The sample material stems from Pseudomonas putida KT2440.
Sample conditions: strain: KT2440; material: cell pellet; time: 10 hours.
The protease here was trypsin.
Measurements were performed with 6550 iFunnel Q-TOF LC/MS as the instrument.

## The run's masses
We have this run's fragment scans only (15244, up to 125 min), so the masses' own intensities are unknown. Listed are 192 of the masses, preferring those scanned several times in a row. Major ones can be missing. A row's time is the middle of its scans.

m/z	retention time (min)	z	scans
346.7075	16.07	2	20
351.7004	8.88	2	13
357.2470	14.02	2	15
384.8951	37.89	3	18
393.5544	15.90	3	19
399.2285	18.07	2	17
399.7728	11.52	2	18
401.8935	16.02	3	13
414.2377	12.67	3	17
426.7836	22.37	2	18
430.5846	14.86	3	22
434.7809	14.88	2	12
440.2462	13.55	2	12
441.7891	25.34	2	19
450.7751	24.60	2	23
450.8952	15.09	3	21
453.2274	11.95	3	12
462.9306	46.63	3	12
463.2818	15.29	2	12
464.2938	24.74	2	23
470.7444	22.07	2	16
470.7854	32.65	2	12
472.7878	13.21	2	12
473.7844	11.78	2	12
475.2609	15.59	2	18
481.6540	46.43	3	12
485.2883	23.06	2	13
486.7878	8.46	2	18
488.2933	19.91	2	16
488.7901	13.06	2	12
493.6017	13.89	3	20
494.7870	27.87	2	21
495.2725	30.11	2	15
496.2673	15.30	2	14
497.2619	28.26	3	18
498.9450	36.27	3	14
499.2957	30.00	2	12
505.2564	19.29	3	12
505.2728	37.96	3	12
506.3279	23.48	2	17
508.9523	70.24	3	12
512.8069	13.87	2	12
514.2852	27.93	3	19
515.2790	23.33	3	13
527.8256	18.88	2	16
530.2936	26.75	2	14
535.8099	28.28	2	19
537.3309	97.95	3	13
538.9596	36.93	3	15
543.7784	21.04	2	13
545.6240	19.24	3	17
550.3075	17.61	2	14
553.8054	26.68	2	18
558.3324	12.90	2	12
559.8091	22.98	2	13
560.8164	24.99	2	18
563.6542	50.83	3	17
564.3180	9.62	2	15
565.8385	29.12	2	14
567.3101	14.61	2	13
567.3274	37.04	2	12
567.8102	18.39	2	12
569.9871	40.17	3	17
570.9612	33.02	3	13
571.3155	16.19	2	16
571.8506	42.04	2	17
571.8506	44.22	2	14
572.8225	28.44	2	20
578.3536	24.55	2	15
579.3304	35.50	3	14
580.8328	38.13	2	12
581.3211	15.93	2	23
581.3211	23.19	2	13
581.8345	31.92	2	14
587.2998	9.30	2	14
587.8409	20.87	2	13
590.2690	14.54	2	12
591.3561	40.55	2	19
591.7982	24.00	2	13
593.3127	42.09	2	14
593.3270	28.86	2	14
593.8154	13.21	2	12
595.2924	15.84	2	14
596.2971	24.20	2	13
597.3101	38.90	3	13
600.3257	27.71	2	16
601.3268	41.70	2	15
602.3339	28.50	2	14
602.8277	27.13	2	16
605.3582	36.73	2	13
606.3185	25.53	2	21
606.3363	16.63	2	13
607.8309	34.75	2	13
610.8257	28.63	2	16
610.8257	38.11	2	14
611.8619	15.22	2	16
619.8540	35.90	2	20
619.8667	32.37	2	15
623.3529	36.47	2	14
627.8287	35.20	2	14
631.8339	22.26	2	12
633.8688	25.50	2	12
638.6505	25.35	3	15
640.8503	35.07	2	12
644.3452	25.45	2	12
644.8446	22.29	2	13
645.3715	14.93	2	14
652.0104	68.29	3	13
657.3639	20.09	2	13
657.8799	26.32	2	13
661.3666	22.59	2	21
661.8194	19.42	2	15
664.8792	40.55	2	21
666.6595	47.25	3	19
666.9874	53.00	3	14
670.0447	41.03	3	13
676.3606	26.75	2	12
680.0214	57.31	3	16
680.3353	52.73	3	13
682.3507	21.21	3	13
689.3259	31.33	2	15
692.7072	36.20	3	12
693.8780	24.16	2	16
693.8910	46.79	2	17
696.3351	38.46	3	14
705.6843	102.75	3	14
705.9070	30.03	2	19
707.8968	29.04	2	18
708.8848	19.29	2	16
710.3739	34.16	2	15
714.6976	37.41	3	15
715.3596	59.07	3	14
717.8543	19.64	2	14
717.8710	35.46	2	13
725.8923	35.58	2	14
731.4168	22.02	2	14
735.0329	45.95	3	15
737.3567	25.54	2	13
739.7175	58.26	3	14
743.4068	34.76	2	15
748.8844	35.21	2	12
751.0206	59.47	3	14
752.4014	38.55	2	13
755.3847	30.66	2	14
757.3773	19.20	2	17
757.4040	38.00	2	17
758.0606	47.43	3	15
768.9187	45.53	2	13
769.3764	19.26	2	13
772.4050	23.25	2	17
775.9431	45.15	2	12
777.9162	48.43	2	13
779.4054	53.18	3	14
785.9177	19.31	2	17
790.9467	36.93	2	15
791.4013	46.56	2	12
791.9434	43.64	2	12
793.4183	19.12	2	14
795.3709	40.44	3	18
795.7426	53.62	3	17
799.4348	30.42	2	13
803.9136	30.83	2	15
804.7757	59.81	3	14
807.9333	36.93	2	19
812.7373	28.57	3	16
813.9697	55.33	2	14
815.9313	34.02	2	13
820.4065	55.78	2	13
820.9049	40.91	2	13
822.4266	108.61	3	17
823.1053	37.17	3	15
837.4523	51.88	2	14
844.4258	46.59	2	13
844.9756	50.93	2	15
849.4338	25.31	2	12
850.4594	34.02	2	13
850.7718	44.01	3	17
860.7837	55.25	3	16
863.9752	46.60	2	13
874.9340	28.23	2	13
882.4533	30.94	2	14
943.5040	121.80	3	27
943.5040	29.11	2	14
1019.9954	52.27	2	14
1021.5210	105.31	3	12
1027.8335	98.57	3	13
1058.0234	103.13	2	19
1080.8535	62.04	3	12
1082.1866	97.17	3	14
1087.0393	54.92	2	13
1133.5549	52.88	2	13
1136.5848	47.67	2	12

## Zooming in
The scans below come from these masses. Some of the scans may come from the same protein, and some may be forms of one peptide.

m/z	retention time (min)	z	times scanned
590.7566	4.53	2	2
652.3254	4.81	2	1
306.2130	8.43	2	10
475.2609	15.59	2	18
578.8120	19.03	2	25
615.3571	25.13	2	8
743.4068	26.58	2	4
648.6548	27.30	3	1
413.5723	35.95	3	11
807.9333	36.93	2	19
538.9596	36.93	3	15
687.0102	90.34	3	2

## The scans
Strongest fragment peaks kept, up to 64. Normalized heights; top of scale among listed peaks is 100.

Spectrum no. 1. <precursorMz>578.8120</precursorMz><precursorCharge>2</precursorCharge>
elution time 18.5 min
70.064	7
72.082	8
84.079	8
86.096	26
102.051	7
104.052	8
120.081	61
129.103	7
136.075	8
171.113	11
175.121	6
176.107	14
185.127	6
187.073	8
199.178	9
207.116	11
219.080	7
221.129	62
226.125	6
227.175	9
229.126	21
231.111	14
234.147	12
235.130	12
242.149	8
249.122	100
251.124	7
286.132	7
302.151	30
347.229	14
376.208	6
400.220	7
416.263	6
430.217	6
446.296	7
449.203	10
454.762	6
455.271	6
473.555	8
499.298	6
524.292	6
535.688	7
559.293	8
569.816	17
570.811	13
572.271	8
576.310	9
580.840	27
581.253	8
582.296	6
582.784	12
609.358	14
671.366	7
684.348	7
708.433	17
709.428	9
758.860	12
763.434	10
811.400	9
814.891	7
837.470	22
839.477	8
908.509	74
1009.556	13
Fragment ions:
imm V: 72.08
imm L/I: 86.10
imm F: 120.08
y1-H2O: 129.10
imm Y: 136.08
a2: 221.13
b2-H2O: 231.11
y2: 234.15
b2: 249.12
b3-H2O: 302.15
y3: 347.23
y4: 446.30
b4: 449.20
y8++: 454.76
prec-H2O++: 569.82
y5: 609.36
y6: 708.43
y7: 837.47
y8: 908.51
y9: 1009.56
Top hit: FTAEVYVLSK
Confidence in the match: 99%
Source protein: Elongation factor Tu-B (tufB, Q88QN7) (or a close relative)

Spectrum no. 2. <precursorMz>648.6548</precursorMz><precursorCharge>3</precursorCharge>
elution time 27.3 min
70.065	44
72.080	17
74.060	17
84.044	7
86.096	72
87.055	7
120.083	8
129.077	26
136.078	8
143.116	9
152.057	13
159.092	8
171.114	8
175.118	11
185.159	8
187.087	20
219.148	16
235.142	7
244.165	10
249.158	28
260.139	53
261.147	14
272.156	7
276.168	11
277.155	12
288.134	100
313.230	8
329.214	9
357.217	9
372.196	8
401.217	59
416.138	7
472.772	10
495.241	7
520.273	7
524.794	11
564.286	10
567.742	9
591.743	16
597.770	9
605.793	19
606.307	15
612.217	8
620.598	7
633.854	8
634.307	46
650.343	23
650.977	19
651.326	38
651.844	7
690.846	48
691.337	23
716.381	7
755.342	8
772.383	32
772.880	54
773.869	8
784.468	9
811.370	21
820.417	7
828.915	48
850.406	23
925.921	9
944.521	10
Fragment ions:
imm P: 70.07
a1: 74.06
imm E-H2O: 84.04
imm L/I: 86.10
imm Y: 136.08
internal-IG-CO: 143.12
imm W: 159.09
internal-IG: 171.11
y1: 175.12
internal-IY-CO: 249.16
a2: 260.14
y2: 276.17
internal-IY: 277.16
b2: 288.13
b3: 401.22
b4: 564.29
y11++: 605.79
y12++: 634.31
y13++: 690.85
b6-H2O: 716.38
y14++: 772.38
y14++ isotope: 772.88
y7: 811.37
y15-NH3++: 820.42
y15++: 828.92
Top hit: TWIYIGGITQGPHDETR
Confidence in the match: 99%
Source protein: Chorismatase FkbO/Hyg5-like N-terminal domain-containing protein (PP_3784, Q88GE0)

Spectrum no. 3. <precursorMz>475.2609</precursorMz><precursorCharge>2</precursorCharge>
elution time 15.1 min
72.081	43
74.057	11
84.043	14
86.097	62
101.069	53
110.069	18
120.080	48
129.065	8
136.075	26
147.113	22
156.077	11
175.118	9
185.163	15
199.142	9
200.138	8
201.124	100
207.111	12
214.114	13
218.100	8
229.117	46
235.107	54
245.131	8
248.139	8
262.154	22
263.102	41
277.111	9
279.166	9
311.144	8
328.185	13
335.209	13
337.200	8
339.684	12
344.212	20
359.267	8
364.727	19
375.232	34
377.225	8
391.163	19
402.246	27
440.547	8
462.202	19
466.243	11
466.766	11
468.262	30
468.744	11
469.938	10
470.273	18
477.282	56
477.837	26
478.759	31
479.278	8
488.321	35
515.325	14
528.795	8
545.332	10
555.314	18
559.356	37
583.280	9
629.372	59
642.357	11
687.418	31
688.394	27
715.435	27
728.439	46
Fragment ions:
imm L/I: 86.10
imm F: 120.08
y1: 175.12
a2: 235.11
y2: 262.15
b2: 263.10
y6-H2O++: 335.21
y6++: 344.21
y3: 375.23
b3: 391.16
b4: 462.20
y4: 488.32
y5: 559.36
y6: 687.42
Top hit: DFQALLSR
Confidence in the match: 90%
Source protein: Chorismatase FkbO/Hyg5-like N-terminal domain-containing protein (PP_3784, Q88GE0)

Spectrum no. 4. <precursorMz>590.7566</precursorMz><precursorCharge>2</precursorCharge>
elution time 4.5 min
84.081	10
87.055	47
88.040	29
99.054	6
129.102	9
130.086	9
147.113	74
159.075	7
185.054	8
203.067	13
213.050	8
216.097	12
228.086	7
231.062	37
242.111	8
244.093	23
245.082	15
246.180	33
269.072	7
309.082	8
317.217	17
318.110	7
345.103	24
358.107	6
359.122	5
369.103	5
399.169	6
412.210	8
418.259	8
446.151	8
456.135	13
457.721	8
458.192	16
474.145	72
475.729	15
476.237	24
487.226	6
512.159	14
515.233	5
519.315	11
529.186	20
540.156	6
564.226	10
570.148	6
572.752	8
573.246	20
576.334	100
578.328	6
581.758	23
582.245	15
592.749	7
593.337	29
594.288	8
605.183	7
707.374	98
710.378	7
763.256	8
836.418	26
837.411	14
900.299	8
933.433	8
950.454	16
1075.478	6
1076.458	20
Fragment ions:
imm K-NH3: 84.08
imm N: 87.06
a1: 88.04
y1-H2O: 129.10
y1-NH3: 130.09
y1: 147.11
internal-GT: 159.08
a2: 203.07
b2-H2O: 213.05
internal-NE-CO: 216.10
b2: 231.06
internal-NE: 244.09
y2: 246.18
y3: 317.22
internal-EMG: 318.11
b3: 345.10
y4: 418.26
a4: 446.15
b4-H2O: 456.14
b4: 474.15
y9++: 475.73
y5: 519.32
y6: 576.33
prec-H2O++: 581.76
prec-NH3++: 582.25
b5: 605.18
y7: 707.37
b7: 763.26
y8: 836.42
y9-NH3: 933.43
y9: 950.45
Top hit: DDNEMGTTAVK
Confidence in the match: 99%
Source protein: Elongation factor Tu-B (tufB, Q88QN7) (or a close relative)

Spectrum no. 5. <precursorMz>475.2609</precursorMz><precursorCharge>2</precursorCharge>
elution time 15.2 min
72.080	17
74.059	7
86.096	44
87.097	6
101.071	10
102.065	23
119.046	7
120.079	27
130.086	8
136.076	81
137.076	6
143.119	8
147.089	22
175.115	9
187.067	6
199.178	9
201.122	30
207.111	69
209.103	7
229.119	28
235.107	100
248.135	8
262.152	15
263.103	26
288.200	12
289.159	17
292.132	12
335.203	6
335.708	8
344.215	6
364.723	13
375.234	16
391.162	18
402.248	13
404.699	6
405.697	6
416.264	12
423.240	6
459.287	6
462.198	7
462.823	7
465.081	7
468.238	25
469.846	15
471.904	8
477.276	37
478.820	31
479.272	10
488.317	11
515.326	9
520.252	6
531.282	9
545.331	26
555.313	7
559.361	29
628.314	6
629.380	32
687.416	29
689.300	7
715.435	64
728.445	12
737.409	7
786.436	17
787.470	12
Same precursor as scan 3 and at about the same time. The peaks in common include scan 3's b3, b4, y2, y3, y4, y5, y6 and y6++.
Fragment ions:
imm L/I: 86.10
imm Q: 101.07
imm F: 120.08
a2: 235.11
y2: 262.15
b2: 263.10
y6-H2O++: 335.20
y6++: 344.22
y3: 375.23
b3: 391.16
b4: 462.20
y4: 488.32
y5: 559.36
y6: 687.42
Top hit: DFQALLSR
Confidence in the match: 90%
Source protein: Chorismatase FkbO/Hyg5-like N-terminal domain-containing protein (PP_3784, Q88GE0)

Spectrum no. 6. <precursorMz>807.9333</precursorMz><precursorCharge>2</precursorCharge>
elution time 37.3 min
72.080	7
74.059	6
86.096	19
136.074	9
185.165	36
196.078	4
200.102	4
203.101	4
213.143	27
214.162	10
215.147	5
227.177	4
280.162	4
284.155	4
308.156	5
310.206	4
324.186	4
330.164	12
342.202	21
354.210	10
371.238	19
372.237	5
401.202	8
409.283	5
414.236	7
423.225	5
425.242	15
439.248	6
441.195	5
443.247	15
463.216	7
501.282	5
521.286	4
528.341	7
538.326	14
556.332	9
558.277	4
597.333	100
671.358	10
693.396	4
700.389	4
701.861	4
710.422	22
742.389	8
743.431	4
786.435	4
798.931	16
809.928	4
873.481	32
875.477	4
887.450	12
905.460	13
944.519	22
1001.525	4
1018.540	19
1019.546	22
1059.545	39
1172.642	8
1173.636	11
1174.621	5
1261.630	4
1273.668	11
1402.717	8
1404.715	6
Fragment ions:
imm V: 72.08
imm T: 74.06
imm L/I: 86.10
imm Y: 136.07
a2: 185.17
b3-H2O: 324.19
internal-VET: 330.16
b3: 342.20
y3-NH3: 354.21
y3: 371.24
internal-TLDA: 401.20
internal-PEPV: 423.23
b4-H2O: 425.24
b4: 443.25
internal-LDAY: 463.22
a5: 528.34
b5-H2O: 538.33
b5: 556.33
y5: 597.33
b6: 671.36
y6-NH3: 693.40
y12++: 701.86
y6: 710.42
b7: 742.39
prec-H2O++: 798.93
y7: 873.48
b8-H2O: 887.45
b8: 905.46
y8: 944.52
b9: 1018.54
b9 isotope: 1019.55
y9: 1059.55
y10: 1172.64
y10 isotope: 1173.64
y11: 1273.67
y12: 1402.72
Top hit: LVETLDAYIPEPVR
Confidence in the match: 99%
Source protein: Elongation factor Tu-B (tufB, Q88QN7)

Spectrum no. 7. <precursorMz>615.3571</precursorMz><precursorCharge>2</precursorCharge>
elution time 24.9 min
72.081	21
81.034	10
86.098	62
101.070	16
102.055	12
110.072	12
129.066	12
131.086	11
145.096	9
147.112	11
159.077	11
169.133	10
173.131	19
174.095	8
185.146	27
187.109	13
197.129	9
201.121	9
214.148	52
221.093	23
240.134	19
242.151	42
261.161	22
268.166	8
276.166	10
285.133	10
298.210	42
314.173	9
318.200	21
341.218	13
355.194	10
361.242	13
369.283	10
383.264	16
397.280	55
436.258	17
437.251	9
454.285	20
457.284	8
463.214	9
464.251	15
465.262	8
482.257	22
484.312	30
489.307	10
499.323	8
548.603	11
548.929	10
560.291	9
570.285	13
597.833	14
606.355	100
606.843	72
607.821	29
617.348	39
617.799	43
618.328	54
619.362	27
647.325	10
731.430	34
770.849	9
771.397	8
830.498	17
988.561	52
Fragment ions:
imm V: 72.08
imm L/I: 86.10
a1: 101.07
imm E: 102.06
y1: 147.11
b2: 242.15
y3: 361.24
b5-NH3: 482.26
y4: 489.31
prec-H2O++: 606.36
prec-NH3++: 606.84
y6: 731.43
y7: 830.50
y9: 988.56
Top hit: QIGTVLEQLTK
Confidence in the match: 99%
Source protein: Chorismatase FkbO/Hyg5-like N-terminal domain-containing protein (PP_3784, Q88GE0)

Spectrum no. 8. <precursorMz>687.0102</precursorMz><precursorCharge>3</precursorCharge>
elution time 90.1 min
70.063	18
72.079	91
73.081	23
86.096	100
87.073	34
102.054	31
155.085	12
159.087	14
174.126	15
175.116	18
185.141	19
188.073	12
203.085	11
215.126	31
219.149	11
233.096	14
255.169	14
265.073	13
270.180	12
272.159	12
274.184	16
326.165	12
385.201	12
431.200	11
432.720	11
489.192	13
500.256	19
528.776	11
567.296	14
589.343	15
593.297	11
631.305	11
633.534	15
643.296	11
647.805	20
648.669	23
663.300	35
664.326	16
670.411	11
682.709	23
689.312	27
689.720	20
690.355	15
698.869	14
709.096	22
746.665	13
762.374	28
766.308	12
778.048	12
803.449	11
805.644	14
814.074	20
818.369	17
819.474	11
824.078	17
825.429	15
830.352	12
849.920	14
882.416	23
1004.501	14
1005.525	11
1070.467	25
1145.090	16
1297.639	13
Fragment ions:
imm V: 72.08
imm L/I: 86.10
imm E: 102.05
y1: 175.12
a3: 272.16
y2: 274.18
y5: 663.30
y6: 762.37
y8: 1004.50
b12: 1297.64
Top hit: ADLVDDAELLELVEMEVR
Confidence in the match: 90%
Source protein: Elongation factor Tu-B (tufB, Q88QN7) (or a close relative)

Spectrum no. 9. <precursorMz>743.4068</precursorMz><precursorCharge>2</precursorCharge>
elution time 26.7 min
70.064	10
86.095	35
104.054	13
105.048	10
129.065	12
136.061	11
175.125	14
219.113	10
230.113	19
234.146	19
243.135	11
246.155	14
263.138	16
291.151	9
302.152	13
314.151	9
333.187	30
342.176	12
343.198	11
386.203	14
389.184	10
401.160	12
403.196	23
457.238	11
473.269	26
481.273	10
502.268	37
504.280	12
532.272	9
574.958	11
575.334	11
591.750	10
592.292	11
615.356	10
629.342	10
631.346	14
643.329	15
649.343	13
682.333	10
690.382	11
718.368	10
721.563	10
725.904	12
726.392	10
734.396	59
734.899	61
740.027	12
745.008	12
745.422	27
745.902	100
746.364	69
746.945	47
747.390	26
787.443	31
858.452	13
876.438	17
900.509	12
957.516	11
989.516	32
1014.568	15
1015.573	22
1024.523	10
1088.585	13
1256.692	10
Fragment ions:
imm L/I: 86.10
b2: 230.11
y2: 246.16
y3: 333.19
internal-NIN: 342.18
b3: 343.20
b6-NH3: 682.33
prec-H2O++: 734.40
prec-H2O++ isotope: 734.90
y7: 787.44
y9: 1014.57
y11: 1256.69
Top hit: QTLENINNLLSAR
Confidence in the match: 90%
Source protein: Chorismatase FkbO/Hyg5-like N-terminal domain-containing protein (PP_3784, Q88GE0)

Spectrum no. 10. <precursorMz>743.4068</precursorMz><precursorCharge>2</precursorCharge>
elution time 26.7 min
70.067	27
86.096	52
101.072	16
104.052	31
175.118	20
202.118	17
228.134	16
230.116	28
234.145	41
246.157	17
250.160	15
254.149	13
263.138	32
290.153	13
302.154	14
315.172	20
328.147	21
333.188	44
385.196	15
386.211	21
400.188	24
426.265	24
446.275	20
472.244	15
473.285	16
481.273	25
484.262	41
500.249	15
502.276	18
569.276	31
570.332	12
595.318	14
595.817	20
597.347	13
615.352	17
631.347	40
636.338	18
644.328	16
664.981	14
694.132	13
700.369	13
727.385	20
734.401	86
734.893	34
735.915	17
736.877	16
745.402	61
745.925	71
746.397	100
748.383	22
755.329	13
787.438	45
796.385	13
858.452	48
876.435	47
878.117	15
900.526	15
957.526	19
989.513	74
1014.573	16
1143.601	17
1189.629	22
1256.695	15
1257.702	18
The same precursor as scan 9 and at about the same time. Recurring here: scan 9's b2, y2, y3, y7, y9 and y11.
Fragment ions:
imm L/I: 86.10
a1: 101.07
y1: 175.12
a2: 202.12
b2: 230.12
y2: 246.16
y3-H2O: 315.17
y3: 333.19
y4: 446.28
b4: 472.24
prec-H2O++: 734.40
prec-NH3++: 734.89
y7: 787.44
b7-NH3: 796.39
y8: 900.53
y9: 1014.57
y10: 1143.60
y11: 1256.70
y11 isotope: 1257.70
Top hit: QTLENINNLLSAR
Confidence in the match: 90%
Source protein: Chorismatase FkbO/Hyg5-like N-terminal domain-containing protein (PP_3784, Q88GE0)

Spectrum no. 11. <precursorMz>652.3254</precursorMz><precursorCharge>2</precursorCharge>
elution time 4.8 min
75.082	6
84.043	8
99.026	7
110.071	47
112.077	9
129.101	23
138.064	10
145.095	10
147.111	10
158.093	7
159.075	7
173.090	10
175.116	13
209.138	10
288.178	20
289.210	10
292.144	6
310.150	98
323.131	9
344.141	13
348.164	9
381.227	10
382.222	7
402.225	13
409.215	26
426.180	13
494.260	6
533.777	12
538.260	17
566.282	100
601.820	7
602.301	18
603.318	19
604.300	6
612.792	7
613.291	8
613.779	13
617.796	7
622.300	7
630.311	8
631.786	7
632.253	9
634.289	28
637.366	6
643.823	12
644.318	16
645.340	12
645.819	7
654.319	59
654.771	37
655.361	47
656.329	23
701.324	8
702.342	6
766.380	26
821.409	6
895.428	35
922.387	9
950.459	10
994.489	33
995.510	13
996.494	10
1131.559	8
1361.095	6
Fragment ions:
imm E-H2O: 84.04
imm H: 110.07
a2: 145.10
y1-NH3: 158.09
b2: 173.09
y1: 175.12
b3-H2O: 292.14
b3: 310.15
b4: 409.22
b5: 538.26
y9++: 566.28
y5: 603.32
b6: 701.32
y6: 766.38
y7: 895.43
y8: 994.49
y9: 1131.56
Top hit: TAHVEYNSNIR
Confidence in the match: 90%
Source protein: Elongation factor Tu-B (tufB, Q88QN7)

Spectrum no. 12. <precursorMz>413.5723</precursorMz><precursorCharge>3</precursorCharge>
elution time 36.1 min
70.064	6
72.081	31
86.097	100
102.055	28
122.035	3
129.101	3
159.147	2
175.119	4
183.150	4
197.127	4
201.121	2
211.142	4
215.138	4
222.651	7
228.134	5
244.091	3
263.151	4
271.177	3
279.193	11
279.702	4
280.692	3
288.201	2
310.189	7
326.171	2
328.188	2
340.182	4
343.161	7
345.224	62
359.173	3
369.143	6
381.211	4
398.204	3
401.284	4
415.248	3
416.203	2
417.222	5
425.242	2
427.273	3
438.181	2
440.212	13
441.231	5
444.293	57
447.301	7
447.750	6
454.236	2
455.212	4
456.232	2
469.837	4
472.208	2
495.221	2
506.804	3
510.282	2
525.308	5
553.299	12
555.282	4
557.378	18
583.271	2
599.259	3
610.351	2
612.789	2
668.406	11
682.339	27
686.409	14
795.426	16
Fragment ions:
imm P: 70.06
imm V: 72.08
imm L/I: 86.10
imm E: 102.06
y1: 175.12
internal-PL-CO: 183.15
internal-PL: 211.14
y4++: 222.65
b2: 228.13
internal-QD: 244.09
y2-NH3: 271.18
y5++: 279.19
y2: 288.20
internal-DPL: 326.17
b3: 343.16
y3: 345.22
y4-NH3: 427.27
b4: 440.21
y4: 444.29
internal-DPLE: 455.21
b5: 553.30
y5: 557.38
y6-H2O: 668.41
b6: 682.34
y6: 686.41
b7: 795.43
Top hit: VQDPLEIVGLR
Confidence in the match: 99%
Source protein: Elongation factor Tu-B (tufB, Q88QN7) (or a close relative)

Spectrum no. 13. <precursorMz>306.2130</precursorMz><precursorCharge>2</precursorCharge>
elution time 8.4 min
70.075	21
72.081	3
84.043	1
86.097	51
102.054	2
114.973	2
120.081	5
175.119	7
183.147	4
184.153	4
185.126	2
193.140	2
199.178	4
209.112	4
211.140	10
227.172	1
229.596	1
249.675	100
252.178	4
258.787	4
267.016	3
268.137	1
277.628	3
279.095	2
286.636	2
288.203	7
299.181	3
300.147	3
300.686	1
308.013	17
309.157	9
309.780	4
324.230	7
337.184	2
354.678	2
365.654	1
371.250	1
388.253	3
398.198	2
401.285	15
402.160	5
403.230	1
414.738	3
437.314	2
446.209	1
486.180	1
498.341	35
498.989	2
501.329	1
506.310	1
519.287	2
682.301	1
Fragment ions: -
Top hit: no peptide assigned

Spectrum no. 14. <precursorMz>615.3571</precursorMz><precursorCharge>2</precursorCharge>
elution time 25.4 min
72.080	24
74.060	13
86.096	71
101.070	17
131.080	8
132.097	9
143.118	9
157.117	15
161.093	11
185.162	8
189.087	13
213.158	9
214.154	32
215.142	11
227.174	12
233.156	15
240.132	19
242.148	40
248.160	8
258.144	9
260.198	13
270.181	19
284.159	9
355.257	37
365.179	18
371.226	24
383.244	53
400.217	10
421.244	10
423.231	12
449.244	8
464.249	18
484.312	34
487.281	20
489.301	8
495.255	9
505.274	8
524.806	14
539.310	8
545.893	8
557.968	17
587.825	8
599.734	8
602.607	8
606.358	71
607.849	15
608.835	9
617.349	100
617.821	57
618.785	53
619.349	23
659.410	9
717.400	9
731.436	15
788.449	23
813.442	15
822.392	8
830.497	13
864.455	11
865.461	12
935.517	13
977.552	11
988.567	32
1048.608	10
The same precursor as scan 7 and at about the same time. The peaks in common include scan 7's b2, y4, y6, y7 and y9.
Fragment ions:
imm V: 72.08
imm T: 74.06
imm L/I: 86.10
a1: 101.07
a2: 214.15
internal-GTV-H2O: 240.13
b2: 242.15
y2: 248.16
internal-GTV: 258.14
internal-IGTV: 371.23
b4: 400.22
y4: 489.30
prec-H2O++: 606.36
y6: 731.44
y7: 830.50
y9: 988.57
Top hit: QIGTVLEQLTK
Confidence in the match: 98%
Source protein: Chorismatase FkbO/Hyg5-like N-terminal domain-containing protein (PP_3784, Q88GE0)

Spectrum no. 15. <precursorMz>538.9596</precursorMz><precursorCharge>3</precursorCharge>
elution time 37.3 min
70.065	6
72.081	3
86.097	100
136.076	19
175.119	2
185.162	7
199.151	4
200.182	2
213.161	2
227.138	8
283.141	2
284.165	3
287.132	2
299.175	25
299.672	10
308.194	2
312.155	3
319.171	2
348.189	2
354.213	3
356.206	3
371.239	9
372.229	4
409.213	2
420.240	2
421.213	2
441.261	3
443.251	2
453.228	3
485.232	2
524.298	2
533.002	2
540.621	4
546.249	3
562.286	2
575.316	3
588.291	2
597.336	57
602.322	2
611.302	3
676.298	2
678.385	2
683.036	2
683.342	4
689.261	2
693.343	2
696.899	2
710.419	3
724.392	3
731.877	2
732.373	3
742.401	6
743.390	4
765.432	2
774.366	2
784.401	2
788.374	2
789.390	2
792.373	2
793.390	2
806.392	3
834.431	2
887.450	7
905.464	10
Same neutral mass as scan 6, in a different charge state and at about the same time. The peaks in common include that scan's b4, b7, b8, y3, y5 and y6.
Fragment ions:
imm P: 70.07
imm V: 72.08
imm L/I: 86.10
imm Y: 136.08
y1: 175.12
a2: 185.16
b2: 213.16
y5++: 299.18
y3-NH3: 354.21
y3: 371.24
b4: 443.25
y5: 597.34
y12-NH3++: 693.34
y6: 710.42
b7-H2O: 724.39
b7: 742.40
b8-H2O: 887.45
b8: 905.46
Top hit: LVETLDAYIPEPVR
Confidence in the match: 99%
Source protein: Elongation factor Tu-B (tufB, Q88QN7)

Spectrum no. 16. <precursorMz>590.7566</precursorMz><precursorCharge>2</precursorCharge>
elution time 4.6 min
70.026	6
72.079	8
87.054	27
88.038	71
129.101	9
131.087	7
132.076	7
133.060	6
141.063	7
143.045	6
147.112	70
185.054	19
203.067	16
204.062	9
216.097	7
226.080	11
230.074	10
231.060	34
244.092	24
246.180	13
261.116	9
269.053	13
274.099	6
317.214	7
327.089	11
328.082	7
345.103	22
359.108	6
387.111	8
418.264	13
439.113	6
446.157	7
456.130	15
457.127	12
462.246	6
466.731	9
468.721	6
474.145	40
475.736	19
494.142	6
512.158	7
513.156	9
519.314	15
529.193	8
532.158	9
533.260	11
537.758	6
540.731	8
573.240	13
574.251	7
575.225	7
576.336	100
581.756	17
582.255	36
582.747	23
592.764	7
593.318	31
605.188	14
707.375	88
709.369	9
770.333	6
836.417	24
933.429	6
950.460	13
Same precursor as scan 4 and at about the same time. Recurring here: scan 4's y3, y4, y5, y6, y7, y8, y9 and y9++.
Fragment ions:
imm V: 72.08
imm N: 87.05
a1: 88.04
y1-H2O: 129.10
y1: 147.11
a2: 203.07
internal-NE-CO: 216.10
internal-NE-H2O: 226.08
b2: 231.06
internal-NE: 244.09
y2: 246.18
y3: 317.21
b3-H2O: 327.09
b3-NH3: 328.08
b3: 345.10
y4: 418.26
b4-H2O: 456.13
b4-NH3: 457.13
y9-H2O++: 466.73
b4: 474.15
y9++: 475.74
y5: 519.31
y6: 576.34
prec-H2O++: 581.76
prec-NH3++: 582.26
b5: 605.19
y7: 707.38
y8: 836.42
y9-NH3: 933.43
y9: 950.46
Top hit: DDNEMGTTAVK
Confidence in the match: 99%
Source protein: Elongation factor Tu-B (tufB, Q88QN7) (or a close relative)

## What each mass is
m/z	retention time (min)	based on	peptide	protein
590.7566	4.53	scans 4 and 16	DDNEMGTTAVK	tufB (or a close relative)
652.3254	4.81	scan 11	TAHVEYNSNIR	tufB
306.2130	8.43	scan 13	unknown	-
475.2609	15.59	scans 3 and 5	DFQALLSR	Chorismatase FkbO/Hyg5-like N-terminal domain-containing protein (Q88GE0)
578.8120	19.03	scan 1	FTAEVYVLSK	tufB (or a close relative)
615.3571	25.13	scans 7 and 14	QIGTVLEQLTK	Chorismatase FkbO/Hyg5-like N-terminal domain-containing protein (Q88GE0)
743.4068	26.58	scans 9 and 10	QTLENINNLLSAR	Chorismatase FkbO/Hyg5-like N-terminal domain-containing protein (Q88GE0)
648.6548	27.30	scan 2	TWIYIGGITQGPHDETR	Chorismatase FkbO/Hyg5-like N-terminal domain-containing protein (Q88GE0)
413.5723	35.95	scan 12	VQDPLEIVGLR	tufB (or a close relative)
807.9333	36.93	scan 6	LVETLDAYIPEPVR	tufB
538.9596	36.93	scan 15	LVETLDAYIPEPVR	tufB
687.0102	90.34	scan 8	ADLVDDAELLELVEMEVR	tufB (or a close relative)

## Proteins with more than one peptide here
- Scans 1, 4, 6, 8, 11, 12, 15 and 16: 6 peptides of Elongation factor Tu-B (tufB, Q88QN7). These scans cover residues 65-75, 138-155, 183-193, 195-208, 242-252 and 308-317 of its 397 residues. 4 of the peptides could also come from a close relative.
- Scans 2, 3, 5, 7, 9, 10 and 14: 4 peptides of Chorismatase FkbO/Hyg5-like N-terminal domain-containing protein (PP_3784, Q88GE0). These scans cover residues 65-83, 166-182 and 300-312 of its 383 residues.